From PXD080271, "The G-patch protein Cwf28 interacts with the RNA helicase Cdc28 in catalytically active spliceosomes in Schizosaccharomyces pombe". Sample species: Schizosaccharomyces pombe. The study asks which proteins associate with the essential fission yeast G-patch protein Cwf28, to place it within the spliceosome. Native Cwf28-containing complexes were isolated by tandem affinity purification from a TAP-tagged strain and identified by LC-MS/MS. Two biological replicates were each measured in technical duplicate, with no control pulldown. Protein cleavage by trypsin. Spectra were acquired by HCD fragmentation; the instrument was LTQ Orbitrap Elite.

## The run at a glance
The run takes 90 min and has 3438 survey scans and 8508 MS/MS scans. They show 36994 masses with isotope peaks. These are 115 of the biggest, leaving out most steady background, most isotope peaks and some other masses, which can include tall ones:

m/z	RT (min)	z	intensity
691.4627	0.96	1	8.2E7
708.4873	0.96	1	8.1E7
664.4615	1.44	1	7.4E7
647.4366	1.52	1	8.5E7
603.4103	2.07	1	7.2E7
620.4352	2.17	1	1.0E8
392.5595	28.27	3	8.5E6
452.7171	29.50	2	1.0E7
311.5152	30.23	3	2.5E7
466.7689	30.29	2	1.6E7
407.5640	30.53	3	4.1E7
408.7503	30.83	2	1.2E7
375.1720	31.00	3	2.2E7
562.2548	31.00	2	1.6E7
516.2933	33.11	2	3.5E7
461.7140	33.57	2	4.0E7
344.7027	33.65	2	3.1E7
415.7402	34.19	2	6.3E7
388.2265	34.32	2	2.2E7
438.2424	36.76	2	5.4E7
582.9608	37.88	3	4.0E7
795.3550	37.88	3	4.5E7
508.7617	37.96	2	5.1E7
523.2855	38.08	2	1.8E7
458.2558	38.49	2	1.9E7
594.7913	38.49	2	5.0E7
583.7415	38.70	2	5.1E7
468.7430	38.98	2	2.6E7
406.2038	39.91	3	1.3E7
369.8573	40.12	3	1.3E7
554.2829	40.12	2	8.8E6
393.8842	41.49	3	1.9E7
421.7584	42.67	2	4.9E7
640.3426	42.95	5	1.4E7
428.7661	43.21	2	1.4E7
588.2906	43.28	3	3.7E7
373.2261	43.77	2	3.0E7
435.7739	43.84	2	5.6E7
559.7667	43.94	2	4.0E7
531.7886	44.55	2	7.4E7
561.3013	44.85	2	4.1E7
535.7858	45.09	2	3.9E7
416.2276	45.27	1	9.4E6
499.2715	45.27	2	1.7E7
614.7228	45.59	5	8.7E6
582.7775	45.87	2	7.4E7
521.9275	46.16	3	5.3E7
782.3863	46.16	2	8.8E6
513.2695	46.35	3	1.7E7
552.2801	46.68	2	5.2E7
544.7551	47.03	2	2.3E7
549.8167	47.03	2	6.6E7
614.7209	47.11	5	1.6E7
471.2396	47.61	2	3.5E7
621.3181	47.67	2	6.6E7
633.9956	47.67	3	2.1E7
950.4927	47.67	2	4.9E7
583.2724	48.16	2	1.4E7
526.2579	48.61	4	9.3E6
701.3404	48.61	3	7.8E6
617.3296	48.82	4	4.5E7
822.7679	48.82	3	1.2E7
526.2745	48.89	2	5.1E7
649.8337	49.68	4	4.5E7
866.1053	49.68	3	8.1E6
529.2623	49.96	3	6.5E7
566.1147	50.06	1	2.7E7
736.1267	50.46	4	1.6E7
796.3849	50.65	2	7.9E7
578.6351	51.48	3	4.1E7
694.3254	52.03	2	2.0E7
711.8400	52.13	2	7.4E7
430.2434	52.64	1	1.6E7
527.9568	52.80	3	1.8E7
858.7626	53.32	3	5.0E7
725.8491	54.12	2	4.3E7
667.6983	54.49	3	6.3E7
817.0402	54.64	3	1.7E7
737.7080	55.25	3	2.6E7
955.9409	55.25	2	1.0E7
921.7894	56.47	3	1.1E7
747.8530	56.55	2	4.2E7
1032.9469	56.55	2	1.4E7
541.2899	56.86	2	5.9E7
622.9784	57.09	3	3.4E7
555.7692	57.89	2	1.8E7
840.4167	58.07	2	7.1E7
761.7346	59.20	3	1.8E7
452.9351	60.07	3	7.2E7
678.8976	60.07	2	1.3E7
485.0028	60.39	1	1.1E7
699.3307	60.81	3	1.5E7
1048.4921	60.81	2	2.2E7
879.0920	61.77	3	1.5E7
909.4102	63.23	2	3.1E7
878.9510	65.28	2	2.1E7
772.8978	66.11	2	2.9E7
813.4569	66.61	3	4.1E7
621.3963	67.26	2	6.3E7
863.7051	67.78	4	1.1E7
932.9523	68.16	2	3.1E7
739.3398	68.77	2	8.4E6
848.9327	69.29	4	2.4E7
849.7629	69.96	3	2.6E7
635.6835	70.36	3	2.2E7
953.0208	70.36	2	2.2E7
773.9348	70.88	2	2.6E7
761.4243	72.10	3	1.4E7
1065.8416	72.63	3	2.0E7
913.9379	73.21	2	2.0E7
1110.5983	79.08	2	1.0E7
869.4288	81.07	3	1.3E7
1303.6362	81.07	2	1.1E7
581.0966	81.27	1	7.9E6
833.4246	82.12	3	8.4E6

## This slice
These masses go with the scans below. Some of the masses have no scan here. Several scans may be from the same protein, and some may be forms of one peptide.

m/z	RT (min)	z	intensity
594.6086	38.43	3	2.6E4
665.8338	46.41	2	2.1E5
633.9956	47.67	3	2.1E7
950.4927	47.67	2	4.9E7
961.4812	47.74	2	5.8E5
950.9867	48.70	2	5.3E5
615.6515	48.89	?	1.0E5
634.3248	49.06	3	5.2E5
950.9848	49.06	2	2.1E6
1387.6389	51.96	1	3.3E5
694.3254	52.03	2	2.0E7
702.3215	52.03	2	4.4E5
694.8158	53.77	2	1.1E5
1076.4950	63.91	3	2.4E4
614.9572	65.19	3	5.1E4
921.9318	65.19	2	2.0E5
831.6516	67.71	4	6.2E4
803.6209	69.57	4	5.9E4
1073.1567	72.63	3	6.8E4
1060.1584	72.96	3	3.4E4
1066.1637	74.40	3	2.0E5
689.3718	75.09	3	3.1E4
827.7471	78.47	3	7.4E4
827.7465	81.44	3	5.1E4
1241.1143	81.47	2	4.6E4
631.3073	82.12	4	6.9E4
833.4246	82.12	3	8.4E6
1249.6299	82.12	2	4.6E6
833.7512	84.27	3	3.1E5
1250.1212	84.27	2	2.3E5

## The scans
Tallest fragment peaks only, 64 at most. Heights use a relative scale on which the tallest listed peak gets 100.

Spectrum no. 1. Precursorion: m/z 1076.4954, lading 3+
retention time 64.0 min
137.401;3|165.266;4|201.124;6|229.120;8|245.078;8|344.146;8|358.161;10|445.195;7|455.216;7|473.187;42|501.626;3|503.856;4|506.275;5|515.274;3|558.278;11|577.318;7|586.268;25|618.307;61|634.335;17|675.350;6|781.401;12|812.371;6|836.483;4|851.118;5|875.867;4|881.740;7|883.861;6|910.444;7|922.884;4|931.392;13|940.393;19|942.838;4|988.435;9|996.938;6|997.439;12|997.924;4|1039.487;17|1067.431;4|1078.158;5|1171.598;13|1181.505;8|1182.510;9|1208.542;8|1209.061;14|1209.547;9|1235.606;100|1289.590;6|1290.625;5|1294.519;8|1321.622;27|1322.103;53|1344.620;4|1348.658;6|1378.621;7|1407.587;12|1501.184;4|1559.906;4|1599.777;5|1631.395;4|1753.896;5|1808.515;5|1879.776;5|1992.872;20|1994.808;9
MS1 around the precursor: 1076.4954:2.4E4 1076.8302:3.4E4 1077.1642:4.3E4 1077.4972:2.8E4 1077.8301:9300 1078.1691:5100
Peak assignments: 1235.606 y11, 618.307 y11++, 473.187 b4, 1321.622 y23++, 586.268 b5, 1992.872 b17, 940.393 b16++, 1039.487 y9, 634.335 y6, 931.392 b16-H2O++, 997.439 b17++ isotope, 781.401 y7, 558.278 a5, 358.161 IDE internal, 988.435 b17-NH3++, 1208.542 y21++, 344.146 b3, 229.120 b2, 245.078 DE internal, 910.444 y8, 577.318 y5, 445.195 a4, 455.216 DELP internal, 201.124 a2, 812.371 b7, 996.938 b17++, 1879.776 b16, 506.275 y4, 875.867 b15++
ID: DIDELPEPSNM[Oxidation]KDYSEIPVEEFGAAM[Oxidation]LR, 99%

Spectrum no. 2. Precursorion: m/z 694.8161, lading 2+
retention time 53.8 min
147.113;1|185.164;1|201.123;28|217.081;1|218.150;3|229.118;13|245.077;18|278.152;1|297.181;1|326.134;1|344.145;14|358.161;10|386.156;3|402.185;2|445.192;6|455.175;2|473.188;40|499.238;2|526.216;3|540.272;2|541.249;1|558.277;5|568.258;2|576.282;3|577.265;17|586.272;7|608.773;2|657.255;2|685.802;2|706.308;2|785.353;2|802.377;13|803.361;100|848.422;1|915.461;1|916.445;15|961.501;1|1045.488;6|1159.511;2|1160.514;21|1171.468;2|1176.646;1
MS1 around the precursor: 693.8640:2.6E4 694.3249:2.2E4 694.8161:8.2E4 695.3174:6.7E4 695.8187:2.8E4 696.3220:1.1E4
Compared with scan 1, this peptide measures about 1838.85 Da lighter. The peaks in common include that scan's b2, b3, b4 and b5.
Peak assignments: 803.361 y7, 473.188 b4, 201.123 a2, 1160.514 y10, 245.077 DE internal, 577.265 y5, 916.445 y8, 344.145 b3, 229.118 b2, 358.161 IDE internal, 586.272 b5, 445.192 a4, 1045.488 y9, 558.277 a5, 526.216 PEPSN[Deamidated] internal, 455.175 b4-H2O, 706.308 y6, 402.185 y7++, 568.258 b5-H2O, 785.353 y7-H2O, 657.255 PEPSN[Deamidated]M internal, 147.113 y1, 278.152 y2, 326.134 b3-H2O, 217.081 DE-CO internal
ID: DIDELPEPSN[Deamidated]MK, 85%

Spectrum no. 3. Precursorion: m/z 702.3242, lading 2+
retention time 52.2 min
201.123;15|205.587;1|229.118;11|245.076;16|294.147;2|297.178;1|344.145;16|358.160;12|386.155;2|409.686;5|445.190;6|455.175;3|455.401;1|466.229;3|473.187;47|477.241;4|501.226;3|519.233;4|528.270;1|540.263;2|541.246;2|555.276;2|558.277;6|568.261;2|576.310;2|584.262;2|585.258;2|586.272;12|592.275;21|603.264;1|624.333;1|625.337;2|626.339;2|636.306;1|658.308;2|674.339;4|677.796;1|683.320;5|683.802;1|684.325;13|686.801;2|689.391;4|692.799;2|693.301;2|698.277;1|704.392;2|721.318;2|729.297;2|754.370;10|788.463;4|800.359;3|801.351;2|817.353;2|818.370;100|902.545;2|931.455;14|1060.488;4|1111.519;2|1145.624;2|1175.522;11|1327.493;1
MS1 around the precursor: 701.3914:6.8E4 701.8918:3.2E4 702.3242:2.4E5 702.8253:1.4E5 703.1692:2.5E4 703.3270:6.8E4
Relative to scan 1, this peptide measures about 1823.83 Da lighter. Recurring here: that scan's b2, b3, b4 and b5.
Peak assignments: 818.370 y7, 473.187 b4, 592.275 y5, 245.076 DE internal, 344.145 b3, 201.123 a2, 931.455 y8, 586.272 b5, 358.160 IDE internal, 229.118 b2, 1175.522 y10, 754.370 y7-CH4SO, 558.277 a5, 445.190 a4, 409.686 y7++, 683.320 b6, 1060.488 y9, 466.229 y8++, 800.359 y7-H2O, 455.175 b4-H2O, 721.318 y6, 801.351 y7-NH3, 568.261 b5-H2O, 1111.519 y10-CH4SO, 294.147 y2
ID: DIDELPEPSNM[Oxidation]K, 99%
Probable second peptide in the scan: ASVNEIVLVGGSTR (2+, m/z 701.39): 477.241 y5, 501.226 b5, 576.310 y6, 689.391 y7, 788.463 y8

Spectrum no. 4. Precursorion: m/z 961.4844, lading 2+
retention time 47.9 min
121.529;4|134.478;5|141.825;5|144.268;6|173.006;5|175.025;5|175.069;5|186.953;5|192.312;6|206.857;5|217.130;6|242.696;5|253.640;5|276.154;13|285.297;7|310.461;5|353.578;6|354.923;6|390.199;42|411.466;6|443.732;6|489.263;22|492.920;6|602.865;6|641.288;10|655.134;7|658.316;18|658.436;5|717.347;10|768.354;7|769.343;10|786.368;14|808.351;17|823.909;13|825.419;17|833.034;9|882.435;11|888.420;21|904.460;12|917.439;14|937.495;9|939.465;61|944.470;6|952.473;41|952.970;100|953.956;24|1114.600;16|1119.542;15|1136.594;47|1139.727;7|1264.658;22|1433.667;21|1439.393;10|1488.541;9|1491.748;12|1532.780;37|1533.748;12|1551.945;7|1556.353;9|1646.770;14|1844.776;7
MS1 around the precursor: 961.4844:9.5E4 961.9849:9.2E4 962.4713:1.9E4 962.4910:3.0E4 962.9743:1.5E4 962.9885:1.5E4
Peak assignments: none made
ID: no confident match

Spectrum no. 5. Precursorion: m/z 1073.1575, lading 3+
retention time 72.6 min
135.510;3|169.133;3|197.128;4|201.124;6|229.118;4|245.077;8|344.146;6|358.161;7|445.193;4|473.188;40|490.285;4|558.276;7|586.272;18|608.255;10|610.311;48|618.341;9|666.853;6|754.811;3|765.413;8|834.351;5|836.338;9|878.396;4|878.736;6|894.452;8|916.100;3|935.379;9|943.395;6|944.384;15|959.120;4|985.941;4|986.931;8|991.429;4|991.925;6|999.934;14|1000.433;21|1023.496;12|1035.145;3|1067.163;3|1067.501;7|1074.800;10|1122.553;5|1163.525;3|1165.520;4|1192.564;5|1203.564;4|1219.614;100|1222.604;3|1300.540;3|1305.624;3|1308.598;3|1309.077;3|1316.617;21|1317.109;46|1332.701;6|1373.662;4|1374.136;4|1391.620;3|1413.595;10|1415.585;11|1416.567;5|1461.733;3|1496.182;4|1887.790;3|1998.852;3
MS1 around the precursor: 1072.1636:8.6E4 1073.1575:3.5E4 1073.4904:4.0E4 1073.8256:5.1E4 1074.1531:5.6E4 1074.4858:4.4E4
Against scan 1, this peptide measures about 10.01 Da lighter. Shared peaks include that scan's b2, b3, b4 and b5. Shifted by that mass, divided by the ion's charge: scan 1's y23++ to 1316.617.
Peak assignments: 1219.614 y11, 610.311 y11++, 1317.109 y23++ isotope, 473.188 b4, 1316.617 y23++, 1000.433 b9-H2O, 586.272 b5, 999.934 b17++, 1023.496 y9, 618.341 y6, 765.413 y7, 894.452 y8, 245.077 DE internal, 358.161 IDE internal, 1067.501 p-H2O+++ isotope, 558.276 a5, 943.395 b16++, 991.925 b17-NH3++ isotope, 344.146 b3, 666.853 y12++, 201.124 a2, 1332.701 y12, 1192.564 y21++, 1122.553 y10, 834.351 b7, 991.429 b17-NH3++, 197.128 PV internal, 229.118 b2, 490.285 y4, 445.193 a4, 169.133 PV-CO internal, 1391.620 b12, 1461.733 y13, 1067.163 p-H2O+++, 1998.852 b17
ID: DIDELPEPSNMKDYSEIPVEEFGAAMLR, carrying a sodium ion in place of a proton (+21.982 Da) at an undetermined site, 90%

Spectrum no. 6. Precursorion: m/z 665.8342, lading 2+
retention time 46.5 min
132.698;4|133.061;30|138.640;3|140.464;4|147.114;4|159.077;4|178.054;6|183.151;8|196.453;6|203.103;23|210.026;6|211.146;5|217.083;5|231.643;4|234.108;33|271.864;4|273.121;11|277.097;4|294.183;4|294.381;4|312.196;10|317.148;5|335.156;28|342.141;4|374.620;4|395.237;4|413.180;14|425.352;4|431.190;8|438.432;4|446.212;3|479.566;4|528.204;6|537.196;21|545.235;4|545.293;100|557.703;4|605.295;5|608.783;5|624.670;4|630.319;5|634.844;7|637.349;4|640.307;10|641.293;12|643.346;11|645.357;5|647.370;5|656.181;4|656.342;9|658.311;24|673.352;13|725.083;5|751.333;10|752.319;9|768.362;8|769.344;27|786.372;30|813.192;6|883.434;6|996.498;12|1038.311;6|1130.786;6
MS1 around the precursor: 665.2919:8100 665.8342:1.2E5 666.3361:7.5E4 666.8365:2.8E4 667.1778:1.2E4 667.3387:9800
Peak assignments: 545.293 y5, 234.108 y2, 133.061 y1, 786.372 b8, 335.156 y3, 769.344 b8-NH3, 658.311 b7, 203.103 TT internal, 413.180 b5-H2O, 673.352 y6, 996.498 b10, 641.293 b7-NH3, 273.121 b3, 640.307 b7-H2O, 183.151 PI-CO internal, 431.190 b5, 768.362 b8-H2O, 883.434 b9, 528.204 b6-NH3, 211.146 PI internal, 217.083 y2-NH3, 630.319 a7, 317.148 y3-H2O, 545.235 b6, 342.141 b4-H2O, 159.077 b2
ID: SANSANLQPITTN, 99%

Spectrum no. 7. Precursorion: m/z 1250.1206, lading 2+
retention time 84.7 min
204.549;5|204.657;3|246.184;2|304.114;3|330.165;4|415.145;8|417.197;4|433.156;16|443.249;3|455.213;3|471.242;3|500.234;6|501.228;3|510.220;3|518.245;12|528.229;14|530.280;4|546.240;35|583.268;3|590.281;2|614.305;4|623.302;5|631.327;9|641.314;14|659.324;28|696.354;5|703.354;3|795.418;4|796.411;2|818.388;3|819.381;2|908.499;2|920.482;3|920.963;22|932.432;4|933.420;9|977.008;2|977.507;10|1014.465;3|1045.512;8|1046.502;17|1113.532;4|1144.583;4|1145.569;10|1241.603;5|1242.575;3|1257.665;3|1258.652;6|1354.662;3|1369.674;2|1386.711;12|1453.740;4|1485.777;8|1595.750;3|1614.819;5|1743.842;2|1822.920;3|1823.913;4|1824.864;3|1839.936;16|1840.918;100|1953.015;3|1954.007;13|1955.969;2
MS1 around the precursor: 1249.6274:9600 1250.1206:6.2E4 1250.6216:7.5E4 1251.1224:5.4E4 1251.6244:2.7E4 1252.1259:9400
Peak assignments: 1840.918 y16, 546.240 b5, 659.324 b6, 920.963 y16++, 1046.502 y9, 433.156 b4, 528.229 b5-H2O, 641.314 b6-H2O, 1954.007 y17, 518.245 a5, 1386.711 y12, 1145.569 y10, 977.507 y17++, 933.420 y8, 631.327 a6, 1485.777 y13, 415.145 b4-H2O, 1258.652 y11, 1614.819 y14, 1241.603 b11, 696.354 PEEVQL internal, 1453.740 b13, 330.165 TDI internal, 1113.532 b10, 1823.913 y16-NH3, 417.197 STDI internal, 455.213 PEEV internal, 1354.662 b12, 818.388 y7, 1014.465 b9, 443.249 TDIL internal, 1822.920 y16-H2O, 304.114 STD internal, 703.354 y6, 590.281 y5, 1369.674 y12-NH3, 246.184 y2
ID: ESTDILPEEVQLVLN[Deamidated]DLNDDVK, 95%

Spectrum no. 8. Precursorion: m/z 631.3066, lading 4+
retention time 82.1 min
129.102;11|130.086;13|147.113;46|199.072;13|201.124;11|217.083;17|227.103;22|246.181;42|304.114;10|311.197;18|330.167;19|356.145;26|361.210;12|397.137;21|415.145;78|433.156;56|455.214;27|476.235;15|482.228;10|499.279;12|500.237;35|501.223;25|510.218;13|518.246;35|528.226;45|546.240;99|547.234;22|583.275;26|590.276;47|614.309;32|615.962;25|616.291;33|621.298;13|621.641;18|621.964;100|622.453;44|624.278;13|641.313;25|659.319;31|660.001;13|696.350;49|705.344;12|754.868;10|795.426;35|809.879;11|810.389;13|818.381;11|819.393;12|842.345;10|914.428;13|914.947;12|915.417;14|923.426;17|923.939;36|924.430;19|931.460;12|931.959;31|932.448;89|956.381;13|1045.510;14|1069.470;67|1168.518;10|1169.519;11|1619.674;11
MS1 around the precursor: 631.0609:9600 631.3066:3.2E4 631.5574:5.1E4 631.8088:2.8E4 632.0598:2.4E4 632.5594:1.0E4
Relative to scan 7, the neutral mass is about 22.97 Da heavier. Shared peaks include that scan's b4, b5, b6, y2 and y5. Moved by the same mass, divided by the ion's charge: scan 7's y8 to 956.381, y9 to 1069.470, y16++ to 932.448.
Peak assignments: 546.240 b5, 932.448 y16++, 415.145 b4-H2O, 1069.470 y9, 433.156 b4, 696.350 PEEVQL internal, 590.276 y5, 147.113 y1, 528.226 b5-H2O, 246.181 y2, 923.939 y16-NH3++, 518.246 a5, 659.319 b6, 455.214 PEEV internal, 356.145 PEE internal, 583.275 PEEVQ internal, 641.313 y11++, 227.103 PE internal, 330.167 TDI internal, 217.083 b2, 476.235 y4, 956.381 y8, 130.086 y1-NH3, 199.072 b2-H2O, 810.389 y14-H2O++, 705.344 y12++, 361.210 y3, 819.393 y14++, 129.102 y1-H2O, 842.345 y7, 304.114 STD internal, 754.868 y13++
ID: ESTDILPEEVQLVLNDLNDDVK, carrying an aluminium ion in place of three protons (+23.958 Da) at an undetermined site, 90%

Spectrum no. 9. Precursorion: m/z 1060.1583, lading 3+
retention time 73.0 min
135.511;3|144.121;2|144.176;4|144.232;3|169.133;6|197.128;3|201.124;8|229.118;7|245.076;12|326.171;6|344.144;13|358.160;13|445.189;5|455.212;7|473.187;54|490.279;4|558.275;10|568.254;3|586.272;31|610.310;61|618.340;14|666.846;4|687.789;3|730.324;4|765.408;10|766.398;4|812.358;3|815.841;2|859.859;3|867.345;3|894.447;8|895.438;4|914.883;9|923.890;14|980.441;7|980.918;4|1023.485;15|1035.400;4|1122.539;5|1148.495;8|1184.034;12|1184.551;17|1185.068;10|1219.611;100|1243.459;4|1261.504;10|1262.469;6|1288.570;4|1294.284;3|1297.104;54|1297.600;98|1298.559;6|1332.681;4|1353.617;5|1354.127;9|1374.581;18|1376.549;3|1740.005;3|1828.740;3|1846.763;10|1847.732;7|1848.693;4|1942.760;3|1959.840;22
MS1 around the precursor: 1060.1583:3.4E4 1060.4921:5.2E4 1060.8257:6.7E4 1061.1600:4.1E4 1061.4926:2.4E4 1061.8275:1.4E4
Relative to scan 5, this peptide measures about 39.00 Da lighter. The peaks in common include that scan's y7, y8, y9, y10, y11, y11++, y12 and y12++. Shifted by that mass, divided by the ion's charge: that scan's b16++ to 923.890, b17 to 1959.840, b17++ to 980.441, y23++ to 1297.104.
Peak assignments: 1219.611 y11, 1297.600 y23++ isotope, 610.310 y11++, 473.187 b4, 1297.104 y23++, 586.272 b5, 1959.840 b17, 1023.485 y9, 618.340 y6, 923.890 b16++, 358.160 IDE internal, 344.144 b3, 245.076 DE internal, 1184.034 y21++, 765.408 y7, 1846.763 b16, 558.275 a5, 1354.127 y24++ isotope, 914.883 b16-H2O++, 201.124 a2, 894.447 y8, 980.441 b17++, 229.118 b2, 455.212 DELP internal, 169.133 PV-CO internal, 326.171 PVE internal, 445.189 a4, 1353.617 y24++, 1122.539 y10, 1288.570 y23-NH3++, 490.279 y4, 1332.681 y12, 666.846 y12++, 197.128 PV internal, 1828.740 b16-H2O, 568.254 b5-H2O, 812.358 b7, 815.841 b14++
ID: DIDELPEPSN[Ammonia-loss]MKDYSEIPVEEFGAAMLR, 65%

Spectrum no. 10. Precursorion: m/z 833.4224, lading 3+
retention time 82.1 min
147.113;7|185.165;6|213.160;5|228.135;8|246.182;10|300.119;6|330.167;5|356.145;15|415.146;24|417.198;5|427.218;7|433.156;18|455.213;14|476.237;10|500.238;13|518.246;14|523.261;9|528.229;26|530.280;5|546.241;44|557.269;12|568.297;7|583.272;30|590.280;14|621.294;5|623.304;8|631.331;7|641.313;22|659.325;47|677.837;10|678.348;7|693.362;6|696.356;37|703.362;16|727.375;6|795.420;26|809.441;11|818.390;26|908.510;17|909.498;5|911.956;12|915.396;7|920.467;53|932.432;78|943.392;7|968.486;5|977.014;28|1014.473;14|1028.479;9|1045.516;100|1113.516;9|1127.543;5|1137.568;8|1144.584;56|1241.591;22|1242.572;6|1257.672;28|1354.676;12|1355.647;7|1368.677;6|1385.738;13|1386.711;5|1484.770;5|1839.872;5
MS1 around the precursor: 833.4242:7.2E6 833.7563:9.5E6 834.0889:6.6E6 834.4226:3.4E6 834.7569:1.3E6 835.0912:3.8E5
Against scan 7, the neutral mass is about 0.98 Da lighter. Recurring here: that scan's b6, b9, b11, b12, y2, y5, y6 and y7. Moved by the same mass: scan 7's y8 to 932.432, y9 to 1045.516, y10 to 1144.584, y11 to 1257.672, y12 to 1385.738.
Peak assignments: 1045.516 y9, 932.432 y8, 1144.584 y10, 920.467 y16++, 659.325 b6, 546.241 b5, 696.356 PEEVQL internal, 583.272 PEEVQ internal, 977.014 y17++, 1257.672 y11, 528.229 b5-H2O, 818.390 y7, 415.146 b4-H2O, 641.313 b6-H2O, 1241.591 b11, 433.156 b4, 703.362 y6, 356.145 PEE internal, 518.246 a5, 455.213 PEEV internal, 590.280 y5, 1014.473 b9, 1385.738 y12, 911.956 y16-NH3++, 1354.676 b12, 476.237 y4, 246.182 y2, 1028.479 y9-NH3, 523.261 y9++, 228.135 VQ internal, 915.396 y8-NH3, 147.113 y1, 631.331 a6, 300.119 b3-H2O, 185.165 LV-CO internal, 693.362 y12++, 213.160 LV internal, 417.198 STDI internal, 330.167 TDI internal
ID: ESTDILPEEVQLVLNDLNDDVK, 99%

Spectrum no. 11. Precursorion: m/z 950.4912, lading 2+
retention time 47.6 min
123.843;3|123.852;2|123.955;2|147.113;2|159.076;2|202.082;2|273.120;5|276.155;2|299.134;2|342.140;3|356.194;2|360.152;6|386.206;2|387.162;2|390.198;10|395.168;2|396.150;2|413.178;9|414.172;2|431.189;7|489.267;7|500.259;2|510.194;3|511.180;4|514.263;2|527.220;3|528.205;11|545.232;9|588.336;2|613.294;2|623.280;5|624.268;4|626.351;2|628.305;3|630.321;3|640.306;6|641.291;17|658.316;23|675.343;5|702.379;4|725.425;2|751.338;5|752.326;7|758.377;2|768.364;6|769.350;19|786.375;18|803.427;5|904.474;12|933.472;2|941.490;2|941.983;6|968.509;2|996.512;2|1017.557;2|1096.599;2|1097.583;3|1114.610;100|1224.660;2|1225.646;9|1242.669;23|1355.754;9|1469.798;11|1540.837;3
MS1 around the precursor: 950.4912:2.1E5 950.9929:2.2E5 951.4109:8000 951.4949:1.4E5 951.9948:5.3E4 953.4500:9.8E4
Relative to scan 6, this peptide measures about 569.31 Da heavier. Shared peaks include scan 6's b2, b3, b5, b6, b7, b8 and b10. Shifted by that mass: that scan's y1 to 702.379 (y6 here), y2 to 803.427 (y7 here), y3 to 904.474 (y8 here), y5 to 1114.610 (y10 here), y6 to 1242.669 (y11 here).
Peak assignments: 1114.610 y10, 1242.669 y11, 658.316 b7, 769.350 b8-NH3, 786.375 b8, 641.291 b7-NH3, 904.474 y8, 528.205 b6-NH3, 1469.798 y13, 390.198 y3, 413.178 b5-H2O, 1225.646 y11-NH3, 545.232 b6, 1355.754 y12, 489.267 y4, 431.189 b5, 941.983 p-NH3++, 640.306 b7-H2O, 768.364 b8-H2O, 360.152 b4, 273.120 b3, 803.427 y7, 702.379 y6, 1097.583 y10-NH3, 630.321 a7, 527.220 b6-H2O, 342.140 b4-H2O, 1540.837 y14, 588.336 y5, 996.512 b10, 276.155 y2, 356.194 NLQ internal, 1017.557 y9, 387.162 NSAN internal, 147.113 y1, 626.351 PITTNV internal, 941.490 p-H2O++, 758.377 a8, 1096.599 y10-H2O, 386.206 SANL internal, 159.076 b2, 1224.660 y11-H2O, 202.082 NS internal
ID: SANSANLQPITTNVVNEK, 99%

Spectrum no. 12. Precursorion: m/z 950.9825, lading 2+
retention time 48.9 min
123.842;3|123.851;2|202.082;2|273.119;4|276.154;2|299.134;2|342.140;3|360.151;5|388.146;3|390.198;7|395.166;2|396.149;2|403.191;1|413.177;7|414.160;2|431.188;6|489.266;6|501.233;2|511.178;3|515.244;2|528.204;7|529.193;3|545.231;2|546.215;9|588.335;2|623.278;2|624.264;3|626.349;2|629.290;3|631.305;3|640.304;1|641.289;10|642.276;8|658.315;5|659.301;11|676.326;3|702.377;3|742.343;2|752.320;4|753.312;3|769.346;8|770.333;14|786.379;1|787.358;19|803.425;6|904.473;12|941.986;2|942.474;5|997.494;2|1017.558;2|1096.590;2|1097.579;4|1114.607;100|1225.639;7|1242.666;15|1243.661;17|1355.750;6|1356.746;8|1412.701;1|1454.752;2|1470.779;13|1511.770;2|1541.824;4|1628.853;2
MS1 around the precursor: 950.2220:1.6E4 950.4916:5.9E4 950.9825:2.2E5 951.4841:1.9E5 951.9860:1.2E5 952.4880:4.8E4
Against scan 11, this peptide measures about 0.98 Da heavier. Shared peaks include that scan's y5, y6, y7, y8, y9, y10, y11 and y12. Moved by the same mass: scan 11's b6 to 546.215, b7 to 659.301, b8 to 787.358, b10 to 997.494, y13 to 1470.779.
Peak assignments: 1114.607 y10, 787.358 b8, 1243.661 y11 isotope, 1242.666 y11, 770.333 b8-NH3, 1470.779 y13, 904.473 y8, 659.301 b7, 641.289 b7-H2O, 546.215 b6, 769.346 b8-H2O, 1356.746 y12 isotope, 642.276 b7-NH3, 390.198 y3, 413.177 b5-H2O, 1225.639 y11-NH3, 528.204 b6-H2O, 431.188 b5, 489.266 y4, 1355.750 y12, 803.425 y7, 360.151 b4, 942.474 p-NH3++, 1097.579 y10-NH3, 1541.824 y14, 273.119 b3, 702.377 y6, 342.140 b4-H2O, 388.146 NSAN[Deamidated] internal, 529.193 b6-NH3, 631.305 a7, 1017.558 y9, 588.335 y5, 997.494 b10, 276.154 y2, 941.986 p-H2O++, 626.349 PITTNV internal, 202.082 NS internal, 1628.853 y15, 1511.770 b15, 414.160 b5-NH3, 1096.590 y10-H2O, 403.191 a5, 1412.701 b14
ID: SANSAN[Deamidated]LQPITTNVVNEK, 85% / SANSANLQ[Deamidated]PITTNVVNEK, 10%
The site of the modification is ambiguous.

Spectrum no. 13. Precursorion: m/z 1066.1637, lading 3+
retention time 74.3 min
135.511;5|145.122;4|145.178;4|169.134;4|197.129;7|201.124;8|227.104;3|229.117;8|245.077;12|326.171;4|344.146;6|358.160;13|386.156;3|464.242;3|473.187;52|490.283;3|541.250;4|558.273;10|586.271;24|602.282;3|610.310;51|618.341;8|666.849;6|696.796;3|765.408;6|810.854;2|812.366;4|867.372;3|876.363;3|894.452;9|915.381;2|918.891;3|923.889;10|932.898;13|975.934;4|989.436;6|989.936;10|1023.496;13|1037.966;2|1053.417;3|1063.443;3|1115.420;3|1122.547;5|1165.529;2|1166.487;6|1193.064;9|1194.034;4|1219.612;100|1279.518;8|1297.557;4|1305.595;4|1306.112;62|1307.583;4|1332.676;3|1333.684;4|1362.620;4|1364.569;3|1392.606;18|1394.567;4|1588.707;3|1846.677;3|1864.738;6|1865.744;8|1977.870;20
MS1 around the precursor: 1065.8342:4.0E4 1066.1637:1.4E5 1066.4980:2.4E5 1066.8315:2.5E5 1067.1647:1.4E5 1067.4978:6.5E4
Compared with scan 2, the neutral mass is about 1807.85 Da heavier. Recurring here: scan 2's b2, b3, b4 and b5. Moved by the same mass, divided by the ion's charge: that scan's y7++ to 1306.112 (y23++ here).
Peak assignments: 1219.612 y11, 1306.112 y23++, 473.187 b4, 610.310 y11++, 586.271 b5, 1977.870 b17, 932.898 b16++, 358.160 IDE internal, 1023.496 y9, 245.077 DE internal, 558.273 a5, 923.889 b16-H2O++, 989.936 b17++ isotope, 1193.064 y21++, 894.452 y8, 201.124 a2, 618.341 y6, 229.117 b2, 197.129 PV internal, 765.408 y7, 344.146 b3, 666.849 y12++, 989.436 b17++, 1122.547 y10, 169.134 PV-CO internal, 812.366 b7, 326.171 PVE internal, 227.104 PE internal, 490.283 y4, 602.282 PVEEF internal, 1037.966 b18++
ID: DIDELPEPSN[Deamidated]MKDYSEIPVEEFGAAMLR, 75%

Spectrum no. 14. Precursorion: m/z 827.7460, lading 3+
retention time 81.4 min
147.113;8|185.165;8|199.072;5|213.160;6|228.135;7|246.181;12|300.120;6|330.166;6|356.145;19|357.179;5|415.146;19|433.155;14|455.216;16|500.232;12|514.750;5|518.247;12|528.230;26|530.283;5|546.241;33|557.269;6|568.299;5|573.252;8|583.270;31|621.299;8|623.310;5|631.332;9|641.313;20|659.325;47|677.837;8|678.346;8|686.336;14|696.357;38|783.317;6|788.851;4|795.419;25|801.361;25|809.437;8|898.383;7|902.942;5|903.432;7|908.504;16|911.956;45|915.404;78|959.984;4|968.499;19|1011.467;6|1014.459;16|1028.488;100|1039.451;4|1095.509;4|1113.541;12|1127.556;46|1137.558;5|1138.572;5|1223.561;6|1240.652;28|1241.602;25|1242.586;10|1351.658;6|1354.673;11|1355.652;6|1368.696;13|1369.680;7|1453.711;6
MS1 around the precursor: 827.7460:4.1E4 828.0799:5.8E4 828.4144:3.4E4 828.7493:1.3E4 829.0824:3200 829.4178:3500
Against scan 10, this peptide measures about 17.03 Da lighter. Recurring here: scan 10's b4, b5, b6, b9, b12, y1 and y2. Moved by the same mass: scan 10's y5 to 573.252, y6 to 686.336, y7 to 801.361, y8 to 915.404, y9 to 1028.488.
Peak assignments: 1028.488 y9, 915.404 y8, 659.325 b6, 1127.556 y10, 911.956 y16++, 696.357 PEEVQL internal, 546.241 b5, 583.270 PEEVQ internal, 1240.652 y11, 528.230 b5-H2O, 801.361 y7, 641.313 b6-H2O, 356.145 PEE internal, 968.499 y17++, 415.146 b4-H2O, 455.216 PEEV internal, 1014.459 b9, 686.336 y6, 433.155 b4, 1368.696 y12, 518.247 a5, 246.181 y2, 1354.673 b12, 631.332 a6, 573.252 y5, 147.113 y1, 185.165 LV-CO internal, 898.383 y8-NH3, 228.135 VQ internal, 1011.467 y9-NH3, 300.120 b3-H2O, 213.160 LV internal, 330.166 TDI internal, 199.072 b2-H2O, 357.179 EVQ internal, 514.750 y9++, 959.984 y17-NH3++
ID: ESTDILPEEVQLVLNDLN[Ammonia-loss]DDVK, 70%

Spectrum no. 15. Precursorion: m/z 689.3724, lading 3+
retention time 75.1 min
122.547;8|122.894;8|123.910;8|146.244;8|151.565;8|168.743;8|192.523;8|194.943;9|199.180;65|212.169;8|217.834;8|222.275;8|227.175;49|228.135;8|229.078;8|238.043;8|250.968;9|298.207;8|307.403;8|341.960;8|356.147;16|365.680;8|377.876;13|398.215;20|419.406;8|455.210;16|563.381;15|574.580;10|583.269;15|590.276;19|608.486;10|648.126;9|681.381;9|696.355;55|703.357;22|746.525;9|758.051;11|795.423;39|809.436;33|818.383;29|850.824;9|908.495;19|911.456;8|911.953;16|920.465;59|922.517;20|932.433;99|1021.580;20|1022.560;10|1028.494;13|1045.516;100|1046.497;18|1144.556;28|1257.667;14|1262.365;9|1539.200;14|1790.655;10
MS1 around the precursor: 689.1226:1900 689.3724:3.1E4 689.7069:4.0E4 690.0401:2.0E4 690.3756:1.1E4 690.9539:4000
Against scan 10, this peptide measures about 432.15 Da lighter. Shared peaks include scan 10's y5, y6, y7, y8, y9, y11 and y16++. Shifted by that mass: that scan's b6 to 227.175 (b2 here), b11 to 809.436 (b7 here), b12 to 922.517 (b8 here).
Peak assignments: 1045.516 y9, 932.433 y8, 199.180 a2, 920.465 y16++, 696.355 PEEVQL internal, 227.175 b2, 809.436 b7, 818.383 y7, 703.357 y6, 1021.580 b9, 922.517 b8, 590.276 y5, 356.147 PEE internal, 911.953 y16-NH3++, 455.210 PEEV internal, 583.269 PEEVQ internal, 1257.667 y11, 1028.494 y9-NH3, 681.381 b6, 911.456 y16-H2O++, 228.135 VQ internal
ID: ILPEEVQLVLNDLNDDVK, 99%

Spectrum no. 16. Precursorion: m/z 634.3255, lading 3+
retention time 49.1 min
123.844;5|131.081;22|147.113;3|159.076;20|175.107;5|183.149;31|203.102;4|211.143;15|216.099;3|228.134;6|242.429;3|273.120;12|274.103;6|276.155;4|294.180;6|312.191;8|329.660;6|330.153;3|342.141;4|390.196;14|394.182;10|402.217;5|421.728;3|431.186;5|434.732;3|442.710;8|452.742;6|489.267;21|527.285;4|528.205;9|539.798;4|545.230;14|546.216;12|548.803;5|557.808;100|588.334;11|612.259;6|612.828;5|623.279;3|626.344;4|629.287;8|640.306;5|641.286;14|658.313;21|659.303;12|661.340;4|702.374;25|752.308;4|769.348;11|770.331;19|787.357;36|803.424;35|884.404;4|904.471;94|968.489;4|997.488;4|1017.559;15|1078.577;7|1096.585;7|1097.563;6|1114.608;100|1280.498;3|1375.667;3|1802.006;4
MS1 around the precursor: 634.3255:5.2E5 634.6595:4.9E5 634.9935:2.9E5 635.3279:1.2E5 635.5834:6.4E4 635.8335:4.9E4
The same neutral mass as scan 12, at another charge and at about the same time. A modification may sit on another residue here, which would move the fragments between the two sites. Recurring here: that scan's y3, y4, y5, y6, y7, y8, y9 and y10.
Peak assignments: 557.808 y10++, 1114.608 y10, 904.471 y8, 787.357 b8, 803.424 y7, 183.149 PI-CO internal, 702.374 y6, 131.081 a2, 658.313 b7, 489.267 y4, 159.076 b2, 770.331 b8-NH3, 211.143 PI internal, 1017.559 y9, 390.196 y3, 641.286 b7-NH3, 545.230 b6, 273.120 b3, 769.348 b8-H2O, 588.334 y5, 528.205 b6-NH3, 312.191 PIT internal, 1096.585 y10-H2O, 228.134 NL internal, 294.180 PIT-H2O internal, 452.742 y8++, 640.306 b7-H2O, 548.803 y10-H2O++, 402.217 y7++, 431.186 b5, 175.107 TT-CO internal, 203.102 TT internal, 884.404 b9, 527.285 PITTN internal, 342.141 b4-H2O, 997.488 b10, 276.155 y2, 216.099 TN internal, 147.113 y1
ID: SANSANLQ[Deamidated]PITTNVVNEK, 90% / SANSAN[Deamidated]LQPITTNVVNEK, 10%
The site of the modification is ambiguous.

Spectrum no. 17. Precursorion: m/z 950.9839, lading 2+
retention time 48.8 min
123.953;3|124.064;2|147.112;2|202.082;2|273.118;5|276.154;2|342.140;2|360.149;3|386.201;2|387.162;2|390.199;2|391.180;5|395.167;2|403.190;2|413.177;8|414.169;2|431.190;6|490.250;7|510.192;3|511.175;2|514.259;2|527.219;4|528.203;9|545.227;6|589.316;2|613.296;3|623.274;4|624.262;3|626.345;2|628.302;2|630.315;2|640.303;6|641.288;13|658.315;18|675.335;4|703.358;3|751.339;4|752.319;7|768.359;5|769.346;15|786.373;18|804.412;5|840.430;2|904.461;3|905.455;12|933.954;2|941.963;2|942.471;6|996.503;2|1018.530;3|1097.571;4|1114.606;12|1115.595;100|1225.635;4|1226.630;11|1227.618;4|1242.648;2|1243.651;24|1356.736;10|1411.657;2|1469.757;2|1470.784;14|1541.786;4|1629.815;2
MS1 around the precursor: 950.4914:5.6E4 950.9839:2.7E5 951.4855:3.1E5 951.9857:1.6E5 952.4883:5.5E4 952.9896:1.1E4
The same neutral mass as scan 16, in a different charge state and at about the same time. A modification may sit on another residue here, which would move the fragments between the two sites. The peaks in common include that scan's b3, b5, b6, b7, y1 and y2.
Peak assignments: 1115.595 y10, 1243.651 y11, 658.315 b7, 786.373 b8, 769.346 b8-NH3, 1470.784 y13, 641.288 b7-NH3, 905.455 y8, 1226.630 y11-NH3, 1356.736 y12, 528.203 b6-NH3, 413.177 b5-H2O, 490.250 y4, 545.227 b6, 942.471 p-NH3++, 431.190 b5, 640.303 b7-H2O, 768.359 b8-H2O, 391.180 y3, 273.118 b3, 804.412 y7, 1097.571 b11, 1225.635 y11-H2O, 527.219 b6-H2O, 1541.786 y14, 360.149 b4, 703.358 y6, 1018.530 y9, 630.315 a7, 147.112 y1, 342.140 b4-H2O, 276.154 y2, 403.190 a5, 996.503 b10, 626.345 PITTNV internal, 941.963 p-H2O++, 386.201 SANL internal, 414.169 b5-NH3, 387.162 NSAN internal, 589.316 y5, 202.082 NS internal
ID: SANSANLQPITTNVVN[Deamidated]EK, 95%

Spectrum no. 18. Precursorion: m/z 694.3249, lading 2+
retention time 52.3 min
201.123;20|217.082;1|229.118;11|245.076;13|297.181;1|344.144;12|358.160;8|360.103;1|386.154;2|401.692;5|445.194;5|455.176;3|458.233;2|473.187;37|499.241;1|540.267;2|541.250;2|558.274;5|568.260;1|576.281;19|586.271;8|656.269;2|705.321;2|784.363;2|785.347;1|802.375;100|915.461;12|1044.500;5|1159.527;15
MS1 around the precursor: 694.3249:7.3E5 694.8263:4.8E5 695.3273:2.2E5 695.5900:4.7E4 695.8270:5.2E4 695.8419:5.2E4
Compared with scan 2, this peptide measures about 0.98 Da lighter. Recurring here: scan 2's b2, b3, b4 and b5. Shifted by that mass, divided by the ion's charge: that scan's y5 to 576.281, y6 to 705.321, y7 to 802.375, y7++ to 401.692, y8 to 915.461.
Peak assignments: 802.375 y7, 473.187 b4, 201.123 a2, 576.281 y5, 1159.527 y10, 245.076 DE internal, 344.144 b3, 915.461 y8, 229.118 b2, 358.160 IDE internal, 586.271 b5, 558.274 y5-H2O, 1044.500 y9, 445.194 a4, 401.692 y7++, 455.176 b4-H2O, 705.321 y6, 784.363 y7-H2O, 656.269 PEPSNM internal, 458.233 y8++, 568.260 b5-H2O, 785.347 y7-NH3, 217.082 DE-CO internal
ID: DIDELPEPSNMK, 99%

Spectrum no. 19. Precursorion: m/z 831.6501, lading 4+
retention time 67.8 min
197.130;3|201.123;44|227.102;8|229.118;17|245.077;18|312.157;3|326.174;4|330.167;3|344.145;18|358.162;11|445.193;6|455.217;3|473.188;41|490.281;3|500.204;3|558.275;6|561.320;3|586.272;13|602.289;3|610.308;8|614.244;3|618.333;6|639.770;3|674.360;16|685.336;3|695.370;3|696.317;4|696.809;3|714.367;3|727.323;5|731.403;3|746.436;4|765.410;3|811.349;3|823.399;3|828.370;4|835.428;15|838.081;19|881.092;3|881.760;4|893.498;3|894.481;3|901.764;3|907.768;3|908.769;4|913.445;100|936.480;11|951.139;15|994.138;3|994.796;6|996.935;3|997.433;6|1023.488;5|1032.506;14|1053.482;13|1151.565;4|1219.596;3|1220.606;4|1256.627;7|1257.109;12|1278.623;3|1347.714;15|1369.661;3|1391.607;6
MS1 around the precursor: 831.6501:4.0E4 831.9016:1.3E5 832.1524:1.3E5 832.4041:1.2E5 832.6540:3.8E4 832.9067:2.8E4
Peak assignments: none made
ID: unidentified

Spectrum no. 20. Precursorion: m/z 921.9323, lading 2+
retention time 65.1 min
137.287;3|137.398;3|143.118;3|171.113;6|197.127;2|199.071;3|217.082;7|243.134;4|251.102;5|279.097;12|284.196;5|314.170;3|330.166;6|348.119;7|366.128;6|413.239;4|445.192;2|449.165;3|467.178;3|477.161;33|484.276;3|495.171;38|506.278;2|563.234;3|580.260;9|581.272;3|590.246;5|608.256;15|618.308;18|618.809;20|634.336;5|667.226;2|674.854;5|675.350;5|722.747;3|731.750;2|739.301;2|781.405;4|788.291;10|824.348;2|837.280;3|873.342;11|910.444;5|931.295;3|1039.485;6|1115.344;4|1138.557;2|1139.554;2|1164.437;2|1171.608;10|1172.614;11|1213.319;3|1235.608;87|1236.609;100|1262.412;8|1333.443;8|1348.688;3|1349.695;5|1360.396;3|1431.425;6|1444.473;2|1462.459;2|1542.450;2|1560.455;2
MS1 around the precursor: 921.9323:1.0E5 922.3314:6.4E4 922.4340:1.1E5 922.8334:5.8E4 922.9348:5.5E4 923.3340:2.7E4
Relative to scan 1, this peptide measures about 1384.61 Da lighter. Recurring here: that scan's y4, y6, y7, y8, y9, y11 and y11++. Shifted by that mass: that scan's b16 to 495.171 (b4 here), b17 to 608.256 (b5 here).
Peak assignments: 1236.609 y11 isotope, 1235.608 y11, 495.171 b4, 477.161 b4-H2O, 618.809 y11++ isotope, 618.308 y11++, 608.256 b5, 279.097 b2, 1172.614 y11-CH4SO isotope, 1171.608 y11-CH4SO, 580.260 a5, 217.082 SE internal, 348.119 b3-H2O, 1039.485 y9, 330.166 SEI internal, 366.128 b3, 251.102 a2, 590.246 b5-H2O, 675.350 y12++ isotope, 910.444 y8, 634.336 y6, 674.854 y12++, 781.405 y7, 243.134 EI internal, 467.178 a4, 1348.688 y12, 199.071 SE-H2O internal, 1139.554 y10 isotope, 506.278 y4, 1138.557 y10, 197.127 PV internal
ID: DYSEIPVEEFGAAM[Oxidation]LR, 99%

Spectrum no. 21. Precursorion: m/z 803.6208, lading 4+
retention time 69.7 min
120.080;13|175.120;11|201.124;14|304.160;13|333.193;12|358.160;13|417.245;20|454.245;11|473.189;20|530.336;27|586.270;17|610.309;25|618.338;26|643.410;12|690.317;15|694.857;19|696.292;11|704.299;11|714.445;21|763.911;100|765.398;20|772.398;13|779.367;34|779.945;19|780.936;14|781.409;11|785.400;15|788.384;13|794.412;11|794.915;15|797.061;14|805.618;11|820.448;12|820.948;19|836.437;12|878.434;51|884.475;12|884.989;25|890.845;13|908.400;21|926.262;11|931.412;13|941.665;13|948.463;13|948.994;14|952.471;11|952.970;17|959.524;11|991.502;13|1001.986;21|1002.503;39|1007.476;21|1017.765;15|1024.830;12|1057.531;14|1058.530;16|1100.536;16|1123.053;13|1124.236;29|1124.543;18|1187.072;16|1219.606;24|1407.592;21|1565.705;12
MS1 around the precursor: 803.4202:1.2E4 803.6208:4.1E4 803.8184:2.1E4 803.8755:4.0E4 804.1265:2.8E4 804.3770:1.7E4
Against scan 1, this peptide measures about 16.01 Da lighter. Shared peaks include that scan's b4 and b5. Moved by the same mass, divided by the ion's charge: that scan's y6 to 618.338, y7 to 765.398, y11 to 1219.606, y11++ to 610.309.
Peak assignments: 618.338 y6, 610.309 y11++, 1219.606 y11, 473.189 b4, 765.398 y7, 586.270 b5, 201.124 a2, 120.080 imm. F, 931.412 b16-H2O++, 175.120 y1
ID: DIDELPEPSNM[Oxidation]KDYSEIPVEEFGAAMLR, 60%

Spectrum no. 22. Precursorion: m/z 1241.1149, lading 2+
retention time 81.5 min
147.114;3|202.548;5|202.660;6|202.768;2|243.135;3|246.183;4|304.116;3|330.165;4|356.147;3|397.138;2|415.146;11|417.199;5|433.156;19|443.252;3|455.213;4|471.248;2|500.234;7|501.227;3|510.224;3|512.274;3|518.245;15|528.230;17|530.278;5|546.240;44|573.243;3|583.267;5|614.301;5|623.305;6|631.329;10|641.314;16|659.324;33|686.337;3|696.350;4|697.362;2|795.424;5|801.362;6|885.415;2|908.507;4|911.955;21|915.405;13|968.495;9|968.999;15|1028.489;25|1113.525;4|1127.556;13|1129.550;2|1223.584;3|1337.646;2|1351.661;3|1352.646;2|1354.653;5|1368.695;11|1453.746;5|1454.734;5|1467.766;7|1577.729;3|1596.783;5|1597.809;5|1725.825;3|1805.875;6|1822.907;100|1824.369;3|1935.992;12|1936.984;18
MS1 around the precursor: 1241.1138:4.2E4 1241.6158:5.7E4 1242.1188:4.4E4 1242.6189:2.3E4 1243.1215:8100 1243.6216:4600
Compared with scan 10, this peptide measures about 17.03 Da lighter. The peaks in common include scan 10's b4, b5, b6, b12, y1 and y2. Shifted by that mass: scan 10's y5 to 573.243, y6 to 686.337, y7 to 801.362, y8 to 915.405, y9 to 1028.489.
Peak assignments: 1822.907 y16, 546.240 b5, 659.324 b6, 1028.489 y9, 911.955 y16++, 433.156 b4, 1936.984 y17 isotope, 528.230 b5-H2O, 641.314 b6-H2O, 518.245 a5, 968.999 y17++ isotope, 915.405 y8, 1127.556 y10, 1935.992 y17, 1368.695 y12, 415.146 b4-H2O, 631.329 a6, 968.495 y17++, 1467.766 y13, 1805.875 y16-NH3, 801.362 y7, 417.199 STDI internal, 583.267 PEEVQ internal, 1354.653 b12, 1453.746 b13, 455.213 PEEV internal, 330.165 TDI internal, 246.183 y2, 1113.525 b10, 686.337 y6, 573.243 y5, 443.252 TDIL internal, 1223.584 b11-H2O, 356.147 PEE internal, 304.116 STD internal, 1351.661 y12-NH3, 147.114 y1, 1337.646 b12-NH3, 885.415 b8
ID: ESTDILPEEVQLVLNDLN[Ammonia-loss]DDVK, 70%

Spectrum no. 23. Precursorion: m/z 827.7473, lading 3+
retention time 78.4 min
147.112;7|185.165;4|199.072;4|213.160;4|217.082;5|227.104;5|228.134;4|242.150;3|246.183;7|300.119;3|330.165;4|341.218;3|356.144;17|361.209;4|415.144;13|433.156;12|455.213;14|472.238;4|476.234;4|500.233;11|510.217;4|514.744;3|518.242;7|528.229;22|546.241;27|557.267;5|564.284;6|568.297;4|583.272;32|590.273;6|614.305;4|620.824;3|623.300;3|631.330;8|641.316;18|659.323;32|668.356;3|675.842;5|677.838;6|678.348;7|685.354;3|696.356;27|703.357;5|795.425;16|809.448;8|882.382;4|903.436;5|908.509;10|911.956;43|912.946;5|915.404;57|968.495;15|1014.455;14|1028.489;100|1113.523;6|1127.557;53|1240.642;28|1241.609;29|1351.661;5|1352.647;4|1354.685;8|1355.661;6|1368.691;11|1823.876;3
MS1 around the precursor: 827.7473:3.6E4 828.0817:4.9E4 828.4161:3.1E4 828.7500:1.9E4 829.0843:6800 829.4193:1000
Against scan 10, this peptide measures about 17.03 Da lighter. Shared peaks include that scan's b9, b11, b12, y1, y2, y4, y5 and y6. Shifted by that mass, divided by the ion's charge: that scan's y8 to 915.404, y9 to 1028.489, y9++ to 514.744, y10 to 1127.557, y11 to 1240.642.
Peak assignments: 1028.489 y9, 915.404 y8, 1127.557 y10, 911.956 y16++, 659.323 b6, 583.272 PEEVQ internal, 1241.609 b11, 1240.642 y11, 696.356 PEEVQL internal, 546.241 b5, 528.229 b5-H2O, 641.316 b6-H2O, 356.144 PEE internal, 968.495 y17++, 455.213 PEEV internal, 1014.455 b9, 415.144 b4-H2O, 433.156 b4, 1368.691 y12, 631.330 a6, 1354.685 b12, 518.242 a5, 147.112 y1, 246.183 y2, 1113.523 b10, 564.284 y10++, 590.273 y5, 675.842 y12-H2O++, 903.436 y16-NH3++, 217.082 b2, 227.104 PE internal, 1351.661 y12-NH3, 703.357 y6, 228.134 VQ internal, 361.209 y3, 185.165 LV-CO internal, 199.072 b2-H2O, 213.160 LV internal, 330.165 TDI internal, 476.234 y4, 620.824 y11++, 514.744 y9++, 300.119 b3-H2O, 242.150 QL internal, 685.354 y6-H2O, 341.218 VQL internal
ID: ESTDILPEEVQLVLN[Ammonia-loss]DLNDDVK, 75%

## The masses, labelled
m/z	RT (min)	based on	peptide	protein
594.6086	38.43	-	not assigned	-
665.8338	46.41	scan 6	SANSANLQPITTN	cwf28
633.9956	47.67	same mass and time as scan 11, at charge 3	SANSANLQPITTNVVNEK	cwf28
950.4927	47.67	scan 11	SANSANLQPITTNVVNEK	cwf28
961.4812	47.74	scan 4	not assigned	-
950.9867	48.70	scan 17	SANSANLQPITTNVVN[Deamidated]EK	cwf28
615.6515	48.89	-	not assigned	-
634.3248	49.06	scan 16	SANSANLQ[Deamidated]PITTNVVNEK (site uncertain)	cwf28
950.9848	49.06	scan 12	SANSAN[Deamidated]LQPITTNVVNEK (site uncertain)	cwf28
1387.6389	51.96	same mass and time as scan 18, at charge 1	DIDELPEPSNMK	cwf28
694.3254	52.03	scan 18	DIDELPEPSNMK	cwf28
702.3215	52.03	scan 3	DIDELPEPSNM[Oxidation]K	cwf28
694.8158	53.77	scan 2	DIDELPEPSN[Deamidated]MK	cwf28
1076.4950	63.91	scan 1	DIDELPEPSNM[Oxidation]KDYSEIPVEEFGAAM[Oxidation]LR	cwf28
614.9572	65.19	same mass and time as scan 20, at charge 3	DYSEIPVEEFGAAM[Oxidation]LR	cwf28
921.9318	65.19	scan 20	DYSEIPVEEFGAAM[Oxidation]LR	cwf28
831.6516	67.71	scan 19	not assigned	-
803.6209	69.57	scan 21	DIDELPEPSNM[Oxidation]KDYSEIPVEEFGAAMLR (uncertain)	cwf28, if the peptide is right
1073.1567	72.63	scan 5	DIDELPEPSNMKDYSEIPVEEFGAAMLR with a sodium ion in place of a proton (+21.982 Da); the site is not settled	cwf28
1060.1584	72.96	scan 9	DIDELPEPSN[Ammonia-loss]MKDYSEIPVEEFGAAMLR (uncertain)	cwf28, if the peptide is right
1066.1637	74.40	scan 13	DIDELPEPSN[Deamidated]MKDYSEIPVEEFGAAMLR (uncertain)	cwf28, if the peptide is right
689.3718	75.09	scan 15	ILPEEVQLVLNDLNDDVK	cwf28
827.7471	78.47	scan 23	ESTDILPEEVQLVLN[Ammonia-loss]DLNDDVK (uncertain)	cwf28, if the peptide is right
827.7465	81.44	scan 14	ESTDILPEEVQLVLNDLN[Ammonia-loss]DDVK (uncertain)	cwf28, if the peptide is right
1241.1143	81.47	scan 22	ESTDILPEEVQLVLNDLN[Ammonia-loss]DDVK (uncertain)	cwf28, if the peptide is right
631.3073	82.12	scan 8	ESTDILPEEVQLVLNDLNDDVK and an aluminium ion in place of three protons (+23.958 Da), position not fixed by the fragments	cwf28
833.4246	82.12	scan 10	ESTDILPEEVQLVLNDLNDDVK	cwf28
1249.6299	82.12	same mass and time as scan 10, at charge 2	ESTDILPEEVQLVLNDLNDDVK	cwf28
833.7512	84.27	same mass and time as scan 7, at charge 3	ESTDILPEEVQLVLN[Deamidated]DLNDDVK	cwf28
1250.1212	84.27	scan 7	ESTDILPEEVQLVLN[Deamidated]DLNDDVK	cwf28

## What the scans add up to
- Scans 1, 2, 3, 5, 6, 7, 8, 10, 11, 12, 15, 16, 17, 18 and 20: 7 peptides of Pre-mRNA-splicing factor cwf28 (cwf28, O43031). These scans cover residues 130-169 and 175-202 of its 381 residues. Scans 9, 13, 14, 21, 22 and 23 may belong here too.